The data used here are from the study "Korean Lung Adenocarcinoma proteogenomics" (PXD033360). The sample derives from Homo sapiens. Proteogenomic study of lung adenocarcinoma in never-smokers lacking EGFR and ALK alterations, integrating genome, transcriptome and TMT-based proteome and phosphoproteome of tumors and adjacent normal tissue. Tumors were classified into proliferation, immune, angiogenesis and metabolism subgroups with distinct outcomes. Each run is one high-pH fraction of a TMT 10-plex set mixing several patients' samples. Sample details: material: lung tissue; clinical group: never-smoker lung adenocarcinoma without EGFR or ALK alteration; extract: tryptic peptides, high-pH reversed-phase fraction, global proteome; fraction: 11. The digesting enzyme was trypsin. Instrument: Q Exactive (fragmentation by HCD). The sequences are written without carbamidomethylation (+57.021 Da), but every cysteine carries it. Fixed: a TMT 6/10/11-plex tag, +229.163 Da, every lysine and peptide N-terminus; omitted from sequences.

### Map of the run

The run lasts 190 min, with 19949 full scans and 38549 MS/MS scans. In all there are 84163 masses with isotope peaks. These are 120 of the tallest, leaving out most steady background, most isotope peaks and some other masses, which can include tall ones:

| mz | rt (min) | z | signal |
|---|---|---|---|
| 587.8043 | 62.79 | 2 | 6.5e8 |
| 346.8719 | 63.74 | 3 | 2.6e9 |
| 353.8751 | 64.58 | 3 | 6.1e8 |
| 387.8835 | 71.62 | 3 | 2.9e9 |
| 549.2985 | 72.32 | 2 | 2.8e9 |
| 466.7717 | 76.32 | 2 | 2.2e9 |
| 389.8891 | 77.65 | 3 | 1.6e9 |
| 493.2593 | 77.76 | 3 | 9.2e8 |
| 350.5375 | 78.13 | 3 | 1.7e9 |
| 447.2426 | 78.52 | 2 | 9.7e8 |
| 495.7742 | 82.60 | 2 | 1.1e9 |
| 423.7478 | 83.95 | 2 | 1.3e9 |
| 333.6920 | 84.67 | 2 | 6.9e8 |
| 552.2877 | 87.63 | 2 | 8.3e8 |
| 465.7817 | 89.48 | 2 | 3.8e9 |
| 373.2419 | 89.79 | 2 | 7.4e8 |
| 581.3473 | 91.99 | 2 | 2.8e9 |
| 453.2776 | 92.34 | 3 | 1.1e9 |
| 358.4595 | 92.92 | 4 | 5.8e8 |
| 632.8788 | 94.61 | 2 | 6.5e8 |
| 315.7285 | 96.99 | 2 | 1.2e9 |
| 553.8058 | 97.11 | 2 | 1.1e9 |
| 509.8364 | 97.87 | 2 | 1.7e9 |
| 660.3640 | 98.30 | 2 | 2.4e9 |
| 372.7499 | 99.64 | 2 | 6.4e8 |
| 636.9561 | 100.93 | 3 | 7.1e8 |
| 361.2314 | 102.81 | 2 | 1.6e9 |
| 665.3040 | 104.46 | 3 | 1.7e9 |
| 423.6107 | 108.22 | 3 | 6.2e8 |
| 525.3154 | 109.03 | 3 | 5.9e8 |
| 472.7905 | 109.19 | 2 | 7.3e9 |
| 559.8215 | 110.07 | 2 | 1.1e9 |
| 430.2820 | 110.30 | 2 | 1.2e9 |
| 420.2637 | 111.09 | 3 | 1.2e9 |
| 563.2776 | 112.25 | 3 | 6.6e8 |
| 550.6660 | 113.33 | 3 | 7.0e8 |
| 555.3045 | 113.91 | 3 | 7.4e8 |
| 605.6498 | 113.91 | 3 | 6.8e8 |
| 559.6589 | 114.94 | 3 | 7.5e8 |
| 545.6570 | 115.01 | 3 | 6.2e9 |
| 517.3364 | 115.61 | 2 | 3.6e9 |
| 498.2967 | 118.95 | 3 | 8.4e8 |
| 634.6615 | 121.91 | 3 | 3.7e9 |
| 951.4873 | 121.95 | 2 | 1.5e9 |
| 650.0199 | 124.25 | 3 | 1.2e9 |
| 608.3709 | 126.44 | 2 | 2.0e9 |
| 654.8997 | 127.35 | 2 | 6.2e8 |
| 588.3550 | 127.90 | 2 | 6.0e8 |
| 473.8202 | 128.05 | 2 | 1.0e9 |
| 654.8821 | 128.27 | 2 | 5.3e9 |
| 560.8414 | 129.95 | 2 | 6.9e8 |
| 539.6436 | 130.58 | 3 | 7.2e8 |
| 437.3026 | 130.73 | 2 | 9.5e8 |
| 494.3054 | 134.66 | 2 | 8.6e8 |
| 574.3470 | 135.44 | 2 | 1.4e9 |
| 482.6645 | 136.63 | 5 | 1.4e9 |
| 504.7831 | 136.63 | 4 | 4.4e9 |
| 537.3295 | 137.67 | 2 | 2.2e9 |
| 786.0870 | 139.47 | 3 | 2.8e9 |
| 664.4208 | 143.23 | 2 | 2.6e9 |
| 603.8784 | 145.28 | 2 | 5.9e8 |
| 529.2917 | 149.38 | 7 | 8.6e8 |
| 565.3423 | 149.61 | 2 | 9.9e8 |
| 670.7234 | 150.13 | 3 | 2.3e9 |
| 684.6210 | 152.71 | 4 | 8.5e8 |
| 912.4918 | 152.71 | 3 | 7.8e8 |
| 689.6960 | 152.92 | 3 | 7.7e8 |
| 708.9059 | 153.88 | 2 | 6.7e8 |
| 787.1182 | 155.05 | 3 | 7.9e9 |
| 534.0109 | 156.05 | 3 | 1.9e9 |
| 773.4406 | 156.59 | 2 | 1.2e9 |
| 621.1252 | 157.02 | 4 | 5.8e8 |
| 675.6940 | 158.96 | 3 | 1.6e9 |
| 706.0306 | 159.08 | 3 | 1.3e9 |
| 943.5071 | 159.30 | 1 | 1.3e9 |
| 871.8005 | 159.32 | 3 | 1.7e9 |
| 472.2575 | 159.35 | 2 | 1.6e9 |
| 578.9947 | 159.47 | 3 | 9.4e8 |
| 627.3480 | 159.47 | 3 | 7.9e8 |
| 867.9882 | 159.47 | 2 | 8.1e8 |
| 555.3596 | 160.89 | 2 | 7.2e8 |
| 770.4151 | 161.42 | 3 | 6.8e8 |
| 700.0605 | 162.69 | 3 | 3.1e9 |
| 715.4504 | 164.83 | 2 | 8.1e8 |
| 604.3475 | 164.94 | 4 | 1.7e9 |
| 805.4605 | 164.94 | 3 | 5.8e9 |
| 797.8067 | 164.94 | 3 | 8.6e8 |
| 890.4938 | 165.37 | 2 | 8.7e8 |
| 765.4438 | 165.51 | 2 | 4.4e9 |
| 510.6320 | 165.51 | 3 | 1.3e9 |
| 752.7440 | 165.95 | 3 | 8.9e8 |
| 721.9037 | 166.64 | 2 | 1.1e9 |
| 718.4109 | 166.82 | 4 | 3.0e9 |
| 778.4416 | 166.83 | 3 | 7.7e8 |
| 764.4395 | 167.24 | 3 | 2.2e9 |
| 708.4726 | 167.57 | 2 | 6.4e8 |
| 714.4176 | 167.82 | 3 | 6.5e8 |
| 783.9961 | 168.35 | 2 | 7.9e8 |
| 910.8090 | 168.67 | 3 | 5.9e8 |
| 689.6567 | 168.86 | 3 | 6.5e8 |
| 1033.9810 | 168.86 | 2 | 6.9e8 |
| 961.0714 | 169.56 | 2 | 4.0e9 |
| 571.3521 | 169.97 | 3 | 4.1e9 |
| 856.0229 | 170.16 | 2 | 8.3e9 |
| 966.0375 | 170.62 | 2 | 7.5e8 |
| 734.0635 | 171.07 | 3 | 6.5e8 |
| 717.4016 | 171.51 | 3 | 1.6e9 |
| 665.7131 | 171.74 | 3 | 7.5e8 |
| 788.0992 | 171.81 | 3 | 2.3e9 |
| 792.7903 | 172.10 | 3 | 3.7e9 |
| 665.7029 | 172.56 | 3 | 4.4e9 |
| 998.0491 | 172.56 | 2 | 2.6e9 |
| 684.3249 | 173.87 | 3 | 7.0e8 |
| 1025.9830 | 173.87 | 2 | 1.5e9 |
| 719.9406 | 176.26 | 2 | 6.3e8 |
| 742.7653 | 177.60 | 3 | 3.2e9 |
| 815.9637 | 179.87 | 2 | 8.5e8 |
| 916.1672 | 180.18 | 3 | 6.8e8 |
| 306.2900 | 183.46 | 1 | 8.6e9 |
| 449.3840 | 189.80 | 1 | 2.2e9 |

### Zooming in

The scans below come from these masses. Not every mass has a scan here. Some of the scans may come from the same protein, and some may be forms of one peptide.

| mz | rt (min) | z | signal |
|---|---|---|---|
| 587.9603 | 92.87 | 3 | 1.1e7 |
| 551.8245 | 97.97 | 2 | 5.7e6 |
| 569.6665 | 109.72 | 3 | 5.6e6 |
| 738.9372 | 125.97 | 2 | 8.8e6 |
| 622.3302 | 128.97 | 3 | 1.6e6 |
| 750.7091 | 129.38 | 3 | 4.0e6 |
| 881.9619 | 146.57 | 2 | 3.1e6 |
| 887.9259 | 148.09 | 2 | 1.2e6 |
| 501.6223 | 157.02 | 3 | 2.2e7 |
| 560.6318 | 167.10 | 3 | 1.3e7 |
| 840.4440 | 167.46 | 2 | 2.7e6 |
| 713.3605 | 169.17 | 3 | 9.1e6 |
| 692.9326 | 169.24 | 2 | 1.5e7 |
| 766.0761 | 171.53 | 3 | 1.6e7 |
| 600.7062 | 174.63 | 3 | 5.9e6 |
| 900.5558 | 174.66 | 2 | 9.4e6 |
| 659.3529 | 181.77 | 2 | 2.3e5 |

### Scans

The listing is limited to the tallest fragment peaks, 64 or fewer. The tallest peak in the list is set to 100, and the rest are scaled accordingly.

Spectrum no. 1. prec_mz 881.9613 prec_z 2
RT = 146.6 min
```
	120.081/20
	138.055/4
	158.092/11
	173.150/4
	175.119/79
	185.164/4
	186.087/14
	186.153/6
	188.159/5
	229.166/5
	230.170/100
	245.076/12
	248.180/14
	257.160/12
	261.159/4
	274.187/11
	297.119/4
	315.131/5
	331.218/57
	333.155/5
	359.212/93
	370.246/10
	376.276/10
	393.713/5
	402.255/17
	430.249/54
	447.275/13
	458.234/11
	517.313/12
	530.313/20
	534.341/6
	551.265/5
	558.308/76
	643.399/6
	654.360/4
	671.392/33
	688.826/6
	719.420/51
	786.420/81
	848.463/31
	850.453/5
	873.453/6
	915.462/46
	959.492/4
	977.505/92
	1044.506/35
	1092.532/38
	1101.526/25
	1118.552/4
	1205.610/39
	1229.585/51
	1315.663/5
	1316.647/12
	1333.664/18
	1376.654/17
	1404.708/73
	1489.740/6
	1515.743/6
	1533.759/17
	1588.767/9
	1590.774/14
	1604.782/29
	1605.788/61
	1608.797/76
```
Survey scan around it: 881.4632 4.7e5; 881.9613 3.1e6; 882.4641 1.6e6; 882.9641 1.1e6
Proposed sequence: EAQLDEEGQFLVR
P(correct): 99%
Alternatives: nothing close
Source protein: Guanylate cyclase soluble subunit beta-1 (GUCY1B1, Q02153)
Peaks accounted for:
- 175.119: y1 +R
- 274.187: y2 +V
- 534.341: y4 +FL
- 719.420: y6 +GQ
- 848.463: y7 +E
- 977.505: y8 +E
- 1092.532: y9 +D
- 1205.610: y10 +L
- 1333.664: y11 +Q
- 1404.708: y12 +A
- 359.212: b1 +E
- 430.249: b2 +A
- 558.308: b3 +Q
- 671.392: b4 +L
- 786.420: b5 +D
- 915.462: b6 +E
- 1044.506: b7 +E
- 1101.526: b8 +G
- 1229.585: b9 +Q
- 1376.654: b10 +F
- 1489.740: b11 +L
- 158.092: y1-NH3
- 257.160: y2-NH3
- 370.246: y3-NH3
- 517.313: y4-NH3
- 959.492: y8-H2O
- 1315.663: y11-H2O
- 1316.647: y11-NH3
- 654.360: b4-NH3
- 331.218: a1
- 402.255: a2
- 530.313: a3
- 643.399: a4
- 873.453: prec-NH3²⁺
- 186.087: int. GQ
- 245.076: int. DE
- 261.159: int. FL
- 297.119: int. EGQ-H2O
- 315.131: int. EGQ
- 333.155: int. GQF
- 120.081: imm. F
- 230.170: intact tag

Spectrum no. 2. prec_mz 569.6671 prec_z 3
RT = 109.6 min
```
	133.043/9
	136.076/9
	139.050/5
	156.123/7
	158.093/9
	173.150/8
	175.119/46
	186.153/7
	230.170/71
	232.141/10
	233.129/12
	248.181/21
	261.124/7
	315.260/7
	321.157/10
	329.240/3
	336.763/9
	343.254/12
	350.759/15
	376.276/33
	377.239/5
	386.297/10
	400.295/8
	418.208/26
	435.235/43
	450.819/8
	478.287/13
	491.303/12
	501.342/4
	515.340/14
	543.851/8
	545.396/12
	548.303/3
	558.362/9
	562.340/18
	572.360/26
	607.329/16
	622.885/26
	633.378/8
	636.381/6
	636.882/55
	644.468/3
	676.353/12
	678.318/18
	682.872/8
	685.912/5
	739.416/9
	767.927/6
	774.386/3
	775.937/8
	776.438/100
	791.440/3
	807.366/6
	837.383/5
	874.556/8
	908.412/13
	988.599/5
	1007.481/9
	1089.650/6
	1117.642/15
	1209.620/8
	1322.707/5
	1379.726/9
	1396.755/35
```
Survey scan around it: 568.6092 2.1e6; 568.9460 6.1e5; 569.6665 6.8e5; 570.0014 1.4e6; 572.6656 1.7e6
Proposed sequence: LKVTEGGEPYR
P(correct): 99%
Alternatives: nothing close
Source protein: Neutral alpha-glucosidase AB (GANAB, Q14697)
Peaks accounted for:
- 175.119: y1 +R
- 435.235: y3 +PY
- 678.318: y6 +GGE
- 807.366: y7 +E
- 908.412: y8 +T
- 1007.481: y9 +V
- 682.872: y10²⁺ +K
- 343.254: b1 +L
- 350.759: b2²⁺ +K
- 400.295: b3²⁺ +V
- 450.819: b4²⁺ +T
- 515.340: b5²⁺ +E
- 543.851: b6²⁺ +G
- 572.360: b7²⁺ +G
- 636.882: b8²⁺ +E
- 158.093: y1-NH3
- 321.157: y2-NH3
- 418.208: y3-NH3
- 315.260: a1
- 136.076: imm. Y
- 230.170: intact tag

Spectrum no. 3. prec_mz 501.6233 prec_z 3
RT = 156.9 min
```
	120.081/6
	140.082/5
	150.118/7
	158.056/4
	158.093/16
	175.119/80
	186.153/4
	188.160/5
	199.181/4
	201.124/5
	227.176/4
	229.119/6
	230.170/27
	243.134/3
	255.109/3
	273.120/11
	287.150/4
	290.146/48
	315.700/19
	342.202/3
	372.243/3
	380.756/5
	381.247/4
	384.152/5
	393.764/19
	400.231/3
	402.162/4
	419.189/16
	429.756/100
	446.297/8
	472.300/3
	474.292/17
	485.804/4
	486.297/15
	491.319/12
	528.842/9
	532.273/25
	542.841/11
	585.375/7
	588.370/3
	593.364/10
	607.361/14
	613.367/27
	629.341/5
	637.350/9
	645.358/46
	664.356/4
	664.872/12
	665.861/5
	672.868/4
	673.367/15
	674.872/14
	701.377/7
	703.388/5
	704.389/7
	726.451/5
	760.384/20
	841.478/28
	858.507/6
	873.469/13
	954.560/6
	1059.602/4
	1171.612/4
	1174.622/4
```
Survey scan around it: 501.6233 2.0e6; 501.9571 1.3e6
Proposed sequence: PFRLDLLEDR
P(correct): 99%
Alternatives: nothing close
Source protein: Neutral alpha-glucosidase AB (GANAB, Q14697)
Peaks accounted for:
- 175.119: y1 +R
- 290.146: y2 +D
- 419.189: y3 +E
- 532.273: y4 +L
- 645.358: y5 +L
- 760.384: y6 +D
- 873.469: y7 +L
- 474.292: b2 +PF
- 315.700: b3²⁺ +R
- 372.243: b4²⁺ +L
- 858.507: b5 +D
- 429.756: b5²⁺
- 486.297: b6²⁺ +L
- 542.841: b7²⁺ +L
- 607.361: b8²⁺ +E
- 664.872: b9²⁺ +D
- 158.093: y1-NH3
- 273.120: y2-NH3
- 402.162: y3-NH3
- 613.367: b3-NH3
- 726.451: b4-NH3
- 841.478: b5-NH3
- 954.560: b6-NH3
- 446.297: a2
- 199.181: int. LL-CO
- 201.124: int. LD-CO
- 227.176: int. LL
- 229.119: int. LD
- 243.134: int. LE
- 342.202: int. LDL
- 120.081: imm. F
- 230.170: intact tag

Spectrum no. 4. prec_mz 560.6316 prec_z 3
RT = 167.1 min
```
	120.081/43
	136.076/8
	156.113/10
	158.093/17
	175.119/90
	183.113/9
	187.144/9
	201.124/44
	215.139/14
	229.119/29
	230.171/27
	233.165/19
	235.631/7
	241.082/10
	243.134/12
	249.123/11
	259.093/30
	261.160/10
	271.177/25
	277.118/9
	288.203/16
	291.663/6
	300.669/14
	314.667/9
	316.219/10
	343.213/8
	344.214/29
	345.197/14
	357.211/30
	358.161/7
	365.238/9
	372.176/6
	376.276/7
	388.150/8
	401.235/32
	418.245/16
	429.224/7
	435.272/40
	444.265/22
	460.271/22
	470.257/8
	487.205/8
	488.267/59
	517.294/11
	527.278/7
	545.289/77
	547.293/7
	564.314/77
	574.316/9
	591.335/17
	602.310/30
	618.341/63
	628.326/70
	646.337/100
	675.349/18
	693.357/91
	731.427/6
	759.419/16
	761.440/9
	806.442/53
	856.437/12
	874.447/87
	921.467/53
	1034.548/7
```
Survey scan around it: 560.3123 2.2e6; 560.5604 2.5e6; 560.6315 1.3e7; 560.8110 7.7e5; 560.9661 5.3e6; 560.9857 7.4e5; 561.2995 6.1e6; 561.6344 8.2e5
Proposed sequence: NGSGTLDLEEFLR
P(correct): 99%
Alternatives: nothing close
Source protein: Calcyphosin (CAPS, Q13938)
Peaks accounted for:
- 175.119: y1 +R
- 288.203: y2 +L
- 435.272: y3 +F
- 564.314: y4 +E
- 693.357: y5 +E
- 806.442: y6 +L
- 921.467: y7 +D
- 1034.548: y8 +L
- 344.214: b1 +N
- 401.235: b2 +G
- 488.267: b3 +S
- 545.289: b4 +G
- 646.337: b5 +T
- 759.419: b6 +L
- 874.447: b7 +D
- 158.093: y1-NH3
- 271.177: y2-NH3
- 418.245: y3-NH3
- 547.293: y4-NH3
- 675.349: y5-H2O
- 470.257: b3-H2O
- 527.278: b4-H2O
- 628.326: b5-H2O
- 856.437: b7-H2O
- 316.219: a1
- 460.271: a3
- 517.294: a4
- 618.341: a5
- 731.427: a6
- 187.144: int. TL-CO
- 201.124: int. LD-CO
- 215.139: int. TL
- 229.119: int. LD
- 233.165: int. FL-CO
- 241.082: int. EE-H2O
- 243.134: int. LE
- 249.123: int. EF-CO
- 259.093: int. EE
- 261.160: int. FL
- 277.118: int. EF
- 358.161: int. DLE
- 372.176: int. LEE
- 487.205: int. DLEE
- 120.081: imm. F
- 230.171: intact tag

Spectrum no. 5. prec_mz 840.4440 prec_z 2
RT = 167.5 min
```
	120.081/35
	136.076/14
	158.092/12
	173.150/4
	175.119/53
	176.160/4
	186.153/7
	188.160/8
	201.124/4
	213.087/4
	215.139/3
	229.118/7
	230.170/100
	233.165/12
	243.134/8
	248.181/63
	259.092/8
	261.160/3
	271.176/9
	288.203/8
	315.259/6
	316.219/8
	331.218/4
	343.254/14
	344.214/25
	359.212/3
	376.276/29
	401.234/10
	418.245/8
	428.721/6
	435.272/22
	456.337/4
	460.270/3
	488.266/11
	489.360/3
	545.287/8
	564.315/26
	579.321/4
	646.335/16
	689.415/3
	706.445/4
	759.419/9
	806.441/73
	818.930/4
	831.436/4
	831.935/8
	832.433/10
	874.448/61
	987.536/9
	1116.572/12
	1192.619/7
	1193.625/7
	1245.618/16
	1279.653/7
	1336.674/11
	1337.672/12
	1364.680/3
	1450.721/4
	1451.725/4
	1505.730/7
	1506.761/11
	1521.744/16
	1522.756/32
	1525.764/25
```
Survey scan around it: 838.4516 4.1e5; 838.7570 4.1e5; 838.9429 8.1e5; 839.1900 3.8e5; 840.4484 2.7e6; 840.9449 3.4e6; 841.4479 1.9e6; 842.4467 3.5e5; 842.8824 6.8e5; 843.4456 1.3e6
Same neutral mass as scan 4, in a different charge state and at about the same time. Shared peaks include scan 4's b5, b6, b7, y1, y2, y3, y4 and y6.
Proposed sequence: NGSGTLDLEEFLR
P(correct): 99%
Alternatives: nothing close
Source protein: Calcyphosin (CAPS, Q13938)
Peaks accounted for:
- 175.119: y1 +R
- 288.203: y2 +L
- 435.272: y3 +F
- 564.315: y4 +E
- 806.441: y6 +LE
- 1192.619: y10
- 1279.653: y11 +S
- 1336.674: y12 +G
- 344.214: b1 +N
- 401.234: b2 +G
- 488.266: b3 +S
- 545.287: b4 +G
- 646.335: b5 +T
- 759.419: b6 +L
- 874.448: b7 +D
- 987.536: b8 +L
- 1116.572: b9 +E
- 1245.618: b10 +E
- 158.092: y1-NH3
- 271.176: y2-NH3
- 418.245: y3-NH3
- 316.219: a1
- 460.270: a3
- 831.436: prec-H2O²⁺
- 831.935: prec-NH3²⁺
- 201.124: int. LD-CO
- 215.139: int. TL
- 229.118: int. LD
- 233.165: int. FL-CO
- 243.134: int. LE
- 259.092: int. EE
- 261.160: int. FL
- 120.081: imm. F
- 230.170: intact tag
- 832.433: prec-NH3²⁺ M+1
- 1193.625: y10 M+1
- 1337.672: y12 M+1

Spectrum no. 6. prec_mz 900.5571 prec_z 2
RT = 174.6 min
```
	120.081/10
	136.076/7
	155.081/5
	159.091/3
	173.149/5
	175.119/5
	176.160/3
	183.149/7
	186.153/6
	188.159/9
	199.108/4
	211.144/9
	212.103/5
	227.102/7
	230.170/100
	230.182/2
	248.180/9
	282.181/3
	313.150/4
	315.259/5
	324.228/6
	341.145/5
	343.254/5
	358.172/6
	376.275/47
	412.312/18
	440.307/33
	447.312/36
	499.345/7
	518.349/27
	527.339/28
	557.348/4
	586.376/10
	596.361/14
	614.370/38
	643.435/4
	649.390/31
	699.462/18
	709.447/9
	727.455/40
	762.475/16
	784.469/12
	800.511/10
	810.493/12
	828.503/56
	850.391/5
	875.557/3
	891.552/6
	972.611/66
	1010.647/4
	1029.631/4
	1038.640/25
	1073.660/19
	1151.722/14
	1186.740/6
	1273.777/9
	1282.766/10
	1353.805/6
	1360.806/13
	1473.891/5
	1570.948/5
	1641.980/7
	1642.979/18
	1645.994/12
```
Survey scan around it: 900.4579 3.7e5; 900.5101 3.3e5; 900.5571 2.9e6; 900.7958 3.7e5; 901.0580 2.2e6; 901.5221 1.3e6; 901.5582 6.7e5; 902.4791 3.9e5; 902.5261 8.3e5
Proposed sequence: PLSSLTPLIMAAK
P(correct): 99%
Alternatives: nothing close
Source protein: Serine/threonine-protein kinase PAK 2 (PAK2, Q13177)
Peaks accounted for:
- 376.275: y1 +K
- 447.312: y2 +A
- 518.349: y3 +A
- 649.390: y4 +M
- 762.475: y5 +I
- 875.557: y6 +L
- 972.611: y7 +P
- 1073.660: y8 +T
- 1186.740: y9 +L
- 1273.777: y10 +S
- 1360.806: y11 +S
- 1473.891: y12 +L
- 440.307: b2 +PL
- 527.339: b3 +S
- 614.370: b4 +S
- 727.455: b5 +L
- 828.503: b6 +T
- 1038.640: b8 +PL
- 1151.722: b9 +I
- 1282.766: b10 +M
- 1353.805: b11 +A
- 596.361: b4-H2O
- 709.447: b5-H2O
- 810.493: b6-H2O
- 412.312: a2
- 499.345: a3
- 586.376: a4
- 699.462: a5
- 800.511: a6
- 1010.647: a8
- 891.552: prec-H2O²⁺
- 183.149: int. PL-CO
- 199.108: int. TP
- 211.144: int. PL
- 324.228: int. PLI
- 230.170: intact tag

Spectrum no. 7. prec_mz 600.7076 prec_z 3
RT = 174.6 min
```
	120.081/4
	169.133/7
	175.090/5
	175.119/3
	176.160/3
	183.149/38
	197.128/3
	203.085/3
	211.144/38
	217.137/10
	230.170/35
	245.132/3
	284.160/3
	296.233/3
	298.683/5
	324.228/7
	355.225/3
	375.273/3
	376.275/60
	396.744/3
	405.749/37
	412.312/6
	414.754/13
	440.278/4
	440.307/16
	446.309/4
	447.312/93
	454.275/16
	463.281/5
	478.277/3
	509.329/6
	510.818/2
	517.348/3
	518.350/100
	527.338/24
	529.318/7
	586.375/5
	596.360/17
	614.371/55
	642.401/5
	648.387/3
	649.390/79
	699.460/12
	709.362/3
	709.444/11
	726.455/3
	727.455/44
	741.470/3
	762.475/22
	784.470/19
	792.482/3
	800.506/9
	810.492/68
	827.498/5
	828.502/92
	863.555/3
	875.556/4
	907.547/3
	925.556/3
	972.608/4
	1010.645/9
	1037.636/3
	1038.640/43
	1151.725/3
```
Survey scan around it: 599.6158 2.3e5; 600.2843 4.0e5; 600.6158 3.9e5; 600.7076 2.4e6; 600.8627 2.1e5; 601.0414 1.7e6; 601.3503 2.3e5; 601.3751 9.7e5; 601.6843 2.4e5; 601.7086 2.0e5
Same neutral mass as scan 6, in a different charge state and at about the same time. Shared peaks include scan 6's b9, y1, y2, y3, y4, y5, y6 and y7.
Proposed sequence: PLSSLTPLIMAAK
P(correct): 99%
Alternatives: nothing close
Source protein: Serine/threonine-protein kinase PAK 2 (PAK2, Q13177)
Peaks accounted for:
- 376.275: y1 +K
- 447.312: y2 +A
- 518.350: y3 +A
- 649.390: y4 +M
- 762.475: y5 +I
- 875.556: y6 +L
- 972.608: y7 +P
- 454.275: y11³⁺
- 440.307: b2 +PL
- 527.338: b3 +S
- 614.371: b4 +S
- 727.455: b5 +L
- 828.502: b6 +T
- 925.556: b7 +P
- 1038.640: b8 +L
- 1151.725: b9 +I
- 509.329: b3-H2O
- 596.360: b4-H2O
- 709.444: b5-H2O
- 810.492: b6-H2O
- 907.547: b7-H2O
- 412.312: a2
- 586.375: a4
- 699.460: a5
- 800.506: a6
- 1010.645: a8
- 175.090: int. MA-CO
- 183.149: int. PL-CO
- 203.085: int. MA
- 211.144: int. PL
- 217.137: int. IM-CO
- 245.132: int. IM
- 324.228: int. PLI
- 230.170: intact tag

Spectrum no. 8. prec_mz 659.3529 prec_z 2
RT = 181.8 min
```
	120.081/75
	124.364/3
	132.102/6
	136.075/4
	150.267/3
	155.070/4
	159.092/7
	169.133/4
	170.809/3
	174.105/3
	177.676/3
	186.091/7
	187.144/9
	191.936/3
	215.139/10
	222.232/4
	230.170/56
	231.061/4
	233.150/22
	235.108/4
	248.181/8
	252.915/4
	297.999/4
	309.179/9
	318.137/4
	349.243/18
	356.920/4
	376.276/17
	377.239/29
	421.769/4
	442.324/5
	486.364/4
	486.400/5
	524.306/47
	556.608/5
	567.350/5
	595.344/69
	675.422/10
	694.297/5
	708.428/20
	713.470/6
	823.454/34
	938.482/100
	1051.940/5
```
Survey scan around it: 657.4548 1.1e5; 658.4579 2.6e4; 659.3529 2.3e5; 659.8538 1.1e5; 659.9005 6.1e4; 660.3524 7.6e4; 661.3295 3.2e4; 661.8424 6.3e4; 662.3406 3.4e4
Proposed sequence: FFALDDFTI
P(correct): 99%
Alternatives: nothing close
Source protein: Pleckstrin homology domain-containing family A member 2 (PLEKHA2, Q9HB19)
Peaks accounted for:
- 132.102: y1 +I
- 233.150: y2 +T
- 377.239: b1 +F
- 524.306: b2 +F
- 595.344: b3 +A
- 708.428: b4 +L
- 823.454: b5 +D
- 938.482: b6 +D
- 215.139: y2-H2O
- 349.243: a1
- 567.350: a3
- 231.061: int. DD
- 120.081: imm. F
- 230.170: intact tag

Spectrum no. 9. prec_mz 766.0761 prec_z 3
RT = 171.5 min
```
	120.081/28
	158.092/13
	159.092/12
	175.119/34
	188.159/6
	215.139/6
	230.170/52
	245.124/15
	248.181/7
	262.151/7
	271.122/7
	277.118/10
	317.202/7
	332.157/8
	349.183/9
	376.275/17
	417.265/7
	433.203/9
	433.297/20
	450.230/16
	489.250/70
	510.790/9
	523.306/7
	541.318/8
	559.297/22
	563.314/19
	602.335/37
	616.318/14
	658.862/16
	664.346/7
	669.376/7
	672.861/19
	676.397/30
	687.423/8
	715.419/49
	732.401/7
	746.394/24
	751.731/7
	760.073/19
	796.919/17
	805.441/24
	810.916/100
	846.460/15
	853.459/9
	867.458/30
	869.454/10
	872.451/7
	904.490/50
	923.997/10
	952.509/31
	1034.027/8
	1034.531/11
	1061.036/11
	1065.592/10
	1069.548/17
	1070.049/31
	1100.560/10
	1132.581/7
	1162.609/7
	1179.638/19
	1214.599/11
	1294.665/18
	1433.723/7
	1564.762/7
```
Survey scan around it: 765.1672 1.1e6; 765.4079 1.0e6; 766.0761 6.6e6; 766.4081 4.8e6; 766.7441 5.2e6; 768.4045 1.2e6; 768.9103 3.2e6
Proposed sequence: SGDLLMRDNLFEIITSSR
P(correct): 99%
Alternatives: nothing close
Source protein: Pleckstrin homology domain-containing family A member 2 (PLEKHA2, Q9HB19)
Peaks accounted for:
- 175.119: y1 +R
- 262.151: y2 +S
- 349.183: y3 +S
- 450.230: y4 +T
- 563.314: y5 +I
- 676.397: y6 +I
- 805.441: y7 +E
- 952.509: y8 +F
- 1065.592: y9 +L
- 1179.638: y10 +N
- 1294.665: y11 +D
- 904.490: y15²⁺
- 317.202: b1 +S
- 489.250: b3 +GD
- 602.335: b4 +L
- 715.419: b5 +L
- 846.460: b6 +M
- 559.297: b8²⁺ +RD
- 616.318: b9²⁺ +N
- 672.861: b10²⁺ +L
- 746.394: b11²⁺ +F
- 810.916: b12²⁺ +E
- 867.458: b13²⁺ +I
- 923.997: b14²⁺ +I
- 158.092: y1-NH3
- 245.124: y2-NH3
- 332.157: y3-NH3
- 433.203: y4-NH3
- 1162.609: y10-NH3
- 1100.560: b8-NH3
- 1214.599: b9-NH3
- 664.346: b10-NH3²⁺
- 687.423: a5
- 760.073: prec-H2O³⁺
- 215.139: int. IT
- 277.118: int. FE
- 120.081: imm. F
- 230.170: intact tag

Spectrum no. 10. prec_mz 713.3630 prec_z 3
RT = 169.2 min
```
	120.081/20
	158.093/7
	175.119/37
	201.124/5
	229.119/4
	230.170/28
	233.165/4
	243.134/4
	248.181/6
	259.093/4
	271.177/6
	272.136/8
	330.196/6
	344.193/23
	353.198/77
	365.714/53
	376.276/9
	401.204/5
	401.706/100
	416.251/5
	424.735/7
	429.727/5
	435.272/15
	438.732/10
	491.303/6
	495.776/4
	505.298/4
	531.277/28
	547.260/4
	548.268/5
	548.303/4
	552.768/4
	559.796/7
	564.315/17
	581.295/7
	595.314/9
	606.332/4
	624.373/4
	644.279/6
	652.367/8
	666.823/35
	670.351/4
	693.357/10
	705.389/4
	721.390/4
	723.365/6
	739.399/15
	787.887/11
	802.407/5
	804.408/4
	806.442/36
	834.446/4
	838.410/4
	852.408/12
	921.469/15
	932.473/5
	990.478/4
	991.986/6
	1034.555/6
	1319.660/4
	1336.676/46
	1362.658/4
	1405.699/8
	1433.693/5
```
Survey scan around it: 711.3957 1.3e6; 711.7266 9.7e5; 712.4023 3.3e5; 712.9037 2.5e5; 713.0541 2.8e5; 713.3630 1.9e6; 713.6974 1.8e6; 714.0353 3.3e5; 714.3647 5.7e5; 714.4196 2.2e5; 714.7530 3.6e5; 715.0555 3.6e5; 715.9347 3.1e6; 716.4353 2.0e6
Against scan 5, this peptide measures about 458.19 Da heavier. Shared peaks include scan 5's y1, y3, y4, y6 and y12. Shifted by that mass: scan 5's b1 to 802.407 (b4 here).
Proposed sequence: WDRN(+0.98)GSGTLDLEEFLR
P(correct): 99%
Alternatives: nothing close
Source protein: Calcyphosin (CAPS, Q13938)
Peaks accounted for:
- 175.119: y1 +R
- 435.272: y3 +FL
- 564.315: y4 +E
- 693.357: y5 +E
- 806.442: y6 +L
- 921.469: y7 +D
- 1034.555: y8 +L
- 1336.676: y12
- 804.408: y14²⁺ +RN(+0.98)
- 416.251: b1 +W
- 531.277: b2 +D
- 344.193: b3²⁺ +R
- 802.407: b4 +N(+0.98)
- 401.706: b4²⁺
- 552.768: b8²⁺
- 666.823: b10²⁺ +LD
- 723.365: b11²⁺ +L
- 787.887: b12²⁺ +E
- 852.408: b13²⁺ +E
- 158.093: y1-NH3
- 271.177: y2-NH3
- 559.796: y9-NH3²⁺
- 1319.660: y12-NH3
- 1433.693: y13-H2O
- 670.351: b3-NH3
- 201.124: int. LD-CO
- 229.119: int. LD
- 243.134: int. LE
- 259.093: int. EE
- 272.136: int. DR
- 120.081: imm. F
- 230.170: intact tag

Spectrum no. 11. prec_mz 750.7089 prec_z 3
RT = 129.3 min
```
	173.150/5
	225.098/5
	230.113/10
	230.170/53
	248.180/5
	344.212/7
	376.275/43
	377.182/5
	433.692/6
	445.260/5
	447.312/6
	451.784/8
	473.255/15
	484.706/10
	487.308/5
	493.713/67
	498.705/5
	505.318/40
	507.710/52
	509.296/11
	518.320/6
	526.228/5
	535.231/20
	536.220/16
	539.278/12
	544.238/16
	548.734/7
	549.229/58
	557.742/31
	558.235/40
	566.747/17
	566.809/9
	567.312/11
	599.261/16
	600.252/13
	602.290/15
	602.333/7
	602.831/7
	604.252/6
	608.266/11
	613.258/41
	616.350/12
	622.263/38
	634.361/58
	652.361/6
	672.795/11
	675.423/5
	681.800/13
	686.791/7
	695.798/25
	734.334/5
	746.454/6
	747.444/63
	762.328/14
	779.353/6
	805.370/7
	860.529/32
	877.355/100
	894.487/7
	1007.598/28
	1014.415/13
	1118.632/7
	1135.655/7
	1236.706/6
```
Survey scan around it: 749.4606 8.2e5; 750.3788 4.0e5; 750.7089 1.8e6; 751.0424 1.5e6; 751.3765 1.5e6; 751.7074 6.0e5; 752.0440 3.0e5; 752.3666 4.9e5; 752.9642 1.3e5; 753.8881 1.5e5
Proposed sequence: NEECDHTQFLIEEK
P(correct): 99%
Alternatives: nothing close
Source protein: Guanylate cyclase soluble subunit beta-1 (GUCY1B1, Q02153)
Peaks accounted for:
- 376.275: y1 +K
- 505.318: y2 +E
- 634.361: y3 +E
- 747.444: y4 +I
- 860.529: y5 +L
- 1007.598: y6 +F
- 1135.655: y7 +Q
- 1236.706: y8 +T
- 344.212: b1 +N
- 473.255: b2 +E
- 762.328: b4 +EC
- 877.355: b5 +D
- 1014.415: b6 +H
- 507.710: b6²⁺
- 558.235: b7²⁺ +T
- 622.263: b8²⁺ +Q
- 695.798: b9²⁺ +F
- 487.308: y2-H2O
- 616.350: y3-H2O
- 1118.632: y7-NH3
- 498.705: b6-H2O²⁺
- 549.229: b7-H2O²⁺
- 613.258: b8-H2O²⁺
- 686.791: b9-H2O²⁺
- 445.260: a2
- 734.334: a4
- 230.113: int. TQ
- 377.182: int. TQF
- 230.170: intact tag

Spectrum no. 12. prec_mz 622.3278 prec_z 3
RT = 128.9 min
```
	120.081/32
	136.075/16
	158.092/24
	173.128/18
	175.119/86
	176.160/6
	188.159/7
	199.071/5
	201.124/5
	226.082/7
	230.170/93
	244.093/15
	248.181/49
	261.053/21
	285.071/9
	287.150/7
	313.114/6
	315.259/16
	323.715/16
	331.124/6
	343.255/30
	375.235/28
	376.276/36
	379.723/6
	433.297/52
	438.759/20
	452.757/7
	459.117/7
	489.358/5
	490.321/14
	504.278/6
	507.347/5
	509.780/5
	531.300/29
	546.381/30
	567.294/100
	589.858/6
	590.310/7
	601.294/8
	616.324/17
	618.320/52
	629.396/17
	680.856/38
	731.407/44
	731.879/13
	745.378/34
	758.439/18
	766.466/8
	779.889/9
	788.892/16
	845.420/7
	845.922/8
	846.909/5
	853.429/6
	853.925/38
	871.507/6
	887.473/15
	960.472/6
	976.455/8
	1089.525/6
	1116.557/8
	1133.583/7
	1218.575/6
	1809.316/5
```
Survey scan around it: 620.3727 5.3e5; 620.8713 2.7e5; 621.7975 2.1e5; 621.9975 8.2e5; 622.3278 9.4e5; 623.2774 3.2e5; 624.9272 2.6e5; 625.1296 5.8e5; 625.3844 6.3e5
Proposed sequence: LFREENDINESIR picked at isotope +1
P(correct): 90%
Alternatives: nothing close
Source protein: Unconventional myosin-Vc (MYO5C, Q9NQX4)
Peaks accounted for:
- 175.119: y1 +R
- 375.235: y3 +SI
- 504.278: y4 +E
- 618.320: y5 +N
- 731.407: y6 +I
- 960.472: y8 +ND
- 1089.525: y9 +E
- 1218.575: y10 +E
- 343.255: b1 +L
- 490.321: b2 +F
- 323.715: b3²⁺ +R
- 452.757: b5²⁺ +EE
- 509.780: b6²⁺ +N
- 1133.583: b7 +D
- 567.294: b7²⁺
- 680.856: b9²⁺ +IN
- 745.378: b10²⁺ +E
- 788.892: b11²⁺ +S
- 158.092: y1-NH3
- 601.294: y5-NH3
- 629.396: b3-NH3
- 758.439: b4-NH3
- 379.723: b4-NH3²⁺
- 887.473: b5-NH3
- 1116.557: b7-NH3
- 779.889: b11-H2O²⁺
- 315.259: a1
- 616.324: prec-NH3³⁺
- 173.128: int. SI-CO
- 201.124: int. SI
- 226.082: int. EN-H2O
- 244.093: int. EN
- 313.114: int. NES-H2O
- 331.124: int. NES
- 120.081: imm. F
- 230.170: intact tag

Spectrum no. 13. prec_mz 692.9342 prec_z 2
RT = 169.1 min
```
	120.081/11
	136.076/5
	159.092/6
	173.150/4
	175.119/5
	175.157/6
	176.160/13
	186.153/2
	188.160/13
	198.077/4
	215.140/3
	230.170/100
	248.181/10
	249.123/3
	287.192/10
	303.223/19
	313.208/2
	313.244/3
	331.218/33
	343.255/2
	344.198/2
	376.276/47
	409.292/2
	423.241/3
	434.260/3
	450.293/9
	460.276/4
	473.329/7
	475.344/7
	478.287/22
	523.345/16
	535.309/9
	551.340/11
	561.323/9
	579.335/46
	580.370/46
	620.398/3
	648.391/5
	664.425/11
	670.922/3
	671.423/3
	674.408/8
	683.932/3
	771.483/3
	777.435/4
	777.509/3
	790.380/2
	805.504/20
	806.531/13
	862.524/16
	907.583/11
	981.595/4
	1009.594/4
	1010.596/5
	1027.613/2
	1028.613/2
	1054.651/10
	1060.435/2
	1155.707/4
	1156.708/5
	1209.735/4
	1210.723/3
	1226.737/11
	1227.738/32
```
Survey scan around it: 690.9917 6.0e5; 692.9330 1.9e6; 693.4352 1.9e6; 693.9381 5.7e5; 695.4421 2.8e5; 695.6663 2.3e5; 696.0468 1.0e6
Proposed sequence: TFTLLGFK
P(correct): 99%
Alternatives: nothing close
Source protein: Unconventional myosin-Vc (MYO5C, Q9NQX4)
Peaks accounted for:
- 376.276: y1 +K
- 523.345: y2 +F
- 580.370: y3 +G
- 806.531: y5 +LL
- 907.583: y6 +T
- 1054.651: y7 +F
- 331.218: b1 +T
- 478.287: b2 +F
- 579.335: b3 +T
- 805.504: b5 +LL
- 862.524: b6 +G
- 1009.594: b7 +F
- 460.276: b2-H2O
- 561.323: b3-H2O
- 674.408: b4-H2O
- 303.223: a1
- 450.293: a2
- 551.340: a3
- 777.509: a5
- 981.595: a7
- 683.932: prec-H2O²⁺
- 215.140: int. TL
- 249.123: int. FT
- 120.081: imm. F
- 230.170: intact tag
- 1010.596: b7 M+1

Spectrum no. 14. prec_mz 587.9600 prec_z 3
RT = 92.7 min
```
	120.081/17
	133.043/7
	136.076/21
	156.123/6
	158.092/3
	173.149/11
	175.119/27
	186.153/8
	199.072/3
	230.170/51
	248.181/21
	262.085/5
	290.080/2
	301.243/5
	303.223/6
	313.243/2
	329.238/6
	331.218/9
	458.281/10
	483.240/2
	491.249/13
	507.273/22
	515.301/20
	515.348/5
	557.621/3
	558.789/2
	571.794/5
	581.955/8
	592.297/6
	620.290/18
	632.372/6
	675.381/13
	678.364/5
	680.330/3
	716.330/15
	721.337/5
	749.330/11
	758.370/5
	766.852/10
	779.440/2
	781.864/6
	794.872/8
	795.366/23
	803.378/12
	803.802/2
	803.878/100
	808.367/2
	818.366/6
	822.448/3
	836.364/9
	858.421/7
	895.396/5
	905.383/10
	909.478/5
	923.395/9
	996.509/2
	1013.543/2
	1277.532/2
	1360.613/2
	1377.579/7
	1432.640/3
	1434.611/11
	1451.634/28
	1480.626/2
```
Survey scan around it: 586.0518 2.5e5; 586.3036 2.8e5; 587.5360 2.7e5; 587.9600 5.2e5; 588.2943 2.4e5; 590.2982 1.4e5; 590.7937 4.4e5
Proposed sequence: TCEESSFCKR
P(correct): 99%
Alternatives: nothing close
Source protein: Neutral alpha-glucosidase AB (GANAB, Q14697)
Peaks accounted for:
- 175.119: y1 +R
- 1013.543: y6
- 507.273: y6²⁺
- 571.794: y7²⁺ +E
- 716.330: y9²⁺ +CE
- 331.218: b1 +T
- 491.249: b2 +C
- 620.290: b3 +E
- 749.330: b4 +E
- 836.364: b5 +S
- 923.395: b6 +S
- 158.092: y1-NH3
- 515.348: y2-NH3
- 675.381: y3-NH3
- 822.448: y4-NH3
- 909.478: y5-NH3
- 996.509: y6-NH3
- 905.383: b6-H2O
- 303.223: a1
- 592.297: a3
- 721.337: a4
- 808.367: a5
- 895.396: a6
- 581.955: prec-H2O³⁺
- 120.081: imm. F
- 133.043: imm. C(cam)
- 230.170: intact tag

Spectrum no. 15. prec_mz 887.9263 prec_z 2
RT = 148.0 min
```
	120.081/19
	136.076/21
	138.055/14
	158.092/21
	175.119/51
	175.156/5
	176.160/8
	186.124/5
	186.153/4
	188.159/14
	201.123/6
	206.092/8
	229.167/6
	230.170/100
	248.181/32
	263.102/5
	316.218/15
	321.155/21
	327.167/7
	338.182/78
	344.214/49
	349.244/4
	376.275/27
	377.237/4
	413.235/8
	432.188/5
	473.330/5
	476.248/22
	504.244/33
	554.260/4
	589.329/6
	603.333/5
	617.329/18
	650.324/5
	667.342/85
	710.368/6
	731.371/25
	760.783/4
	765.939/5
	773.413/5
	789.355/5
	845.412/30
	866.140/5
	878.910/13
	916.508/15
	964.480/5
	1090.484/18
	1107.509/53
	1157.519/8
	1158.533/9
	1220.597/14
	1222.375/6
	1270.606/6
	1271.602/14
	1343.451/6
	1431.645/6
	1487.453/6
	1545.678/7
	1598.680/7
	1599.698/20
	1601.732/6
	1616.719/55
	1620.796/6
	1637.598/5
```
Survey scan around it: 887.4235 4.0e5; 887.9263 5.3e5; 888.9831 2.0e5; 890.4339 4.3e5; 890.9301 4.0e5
Proposed sequence: NCLNNFDLSEYR picked at isotope +1
P(correct): 99%
Alternatives: nothing close
Source protein: Unconventional myosin-Vc (MYO5C, Q9NQX4)
Peaks accounted for:
- 175.119: y1 +R
- 338.182: y2 +Y
- 554.260: y4 +SE
- 667.342: y5 +L
- 1157.519: y9
- 1270.606: y10 +L
- 344.214: b1 +N
- 504.244: b2 +C
- 617.329: b3 +L
- 731.371: b4 +N
- 845.412: b5 +N
- 1107.509: b7 +FD
- 1220.597: b8 +L
- 158.092: y1-NH3
- 321.155: y2-NH3
- 1090.484: b7-NH3
- 316.218: a1
- 476.248: a2
- 589.329: a3
- 878.910: prec-NH3²⁺
- 201.123: int. LS
- 263.102: int. FD
- 120.081: imm. F
- 136.076: imm. Y
- 230.170: intact tag
- 1271.602: y10 M+1

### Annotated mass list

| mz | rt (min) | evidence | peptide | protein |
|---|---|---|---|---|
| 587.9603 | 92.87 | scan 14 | TCEESSFCKR | GANAB |
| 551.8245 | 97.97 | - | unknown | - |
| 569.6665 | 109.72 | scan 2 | LKVTEGGEPYR | GANAB |
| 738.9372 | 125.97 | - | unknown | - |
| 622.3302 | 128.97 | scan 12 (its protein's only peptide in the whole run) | LFREENDINESIR picked at isotope +1 | MYO5C (rests on one peptide) |
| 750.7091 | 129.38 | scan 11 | NEECDHTQFLIEEK | GUCY1B1 |
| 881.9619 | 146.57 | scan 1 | EAQLDEEGQFLVR | GUCY1B1 |
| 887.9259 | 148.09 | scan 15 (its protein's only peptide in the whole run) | NCLNNFDLSEYR picked at isotope +1 | MYO5C (rests on one peptide) |
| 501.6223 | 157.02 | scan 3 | PFRLDLLEDR | GANAB |
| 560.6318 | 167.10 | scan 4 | NGSGTLDLEEFLR | CAPS |
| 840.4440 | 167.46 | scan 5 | NGSGTLDLEEFLR | CAPS |
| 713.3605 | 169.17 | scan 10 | WDRN(+0.98)GSGTLDLEEFLR | CAPS |
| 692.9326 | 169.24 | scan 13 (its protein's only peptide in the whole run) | TFTLLGFK | MYO5C (rests on one peptide) |
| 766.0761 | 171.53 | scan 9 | SGDLLMRDNLFEIITSSR | PLEKHA2 |
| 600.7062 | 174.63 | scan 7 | PLSSLTPLIMAAK | PAK2 |
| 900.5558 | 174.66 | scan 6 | PLSSLTPLIMAAK | PAK2 |
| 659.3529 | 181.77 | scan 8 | FFALDDFTI | PLEKHA2 |

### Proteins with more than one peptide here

- Scans 1 and 11: 2 peptides of Guanylate cyclase soluble subunit beta-1 (GUCY1B1, Q02153). These scans cover residues 28-40 and 171-184 of its 619 residues.
- Scans 2, 3 and 14: 3 peptides of Neutral alpha-glucosidase AB (GANAB, Q14697). These scans cover residues 40-49, 155-164 and 268-278 of its 944 residues.
- Scans 4, 5 and 10: 2 peptides of Calcyphosin (CAPS, Q13938). These scans cover residues 155-170 of its 275 residues.
- Scans 8 and 9: 2 peptides of Pleckstrin homology domain-containing family A member 2 (PLEKHA2, Q9HB19). These scans cover residues 219-227 and 257-274 of its 425 residues.
- Scans 12, 13 and 15: 3 peptides of Unconventional myosin-Vc (MYO5C, Q9NQX4). These scans cover residues 309-316, 1186-1198 and 1475-1486 of its 1742 residues.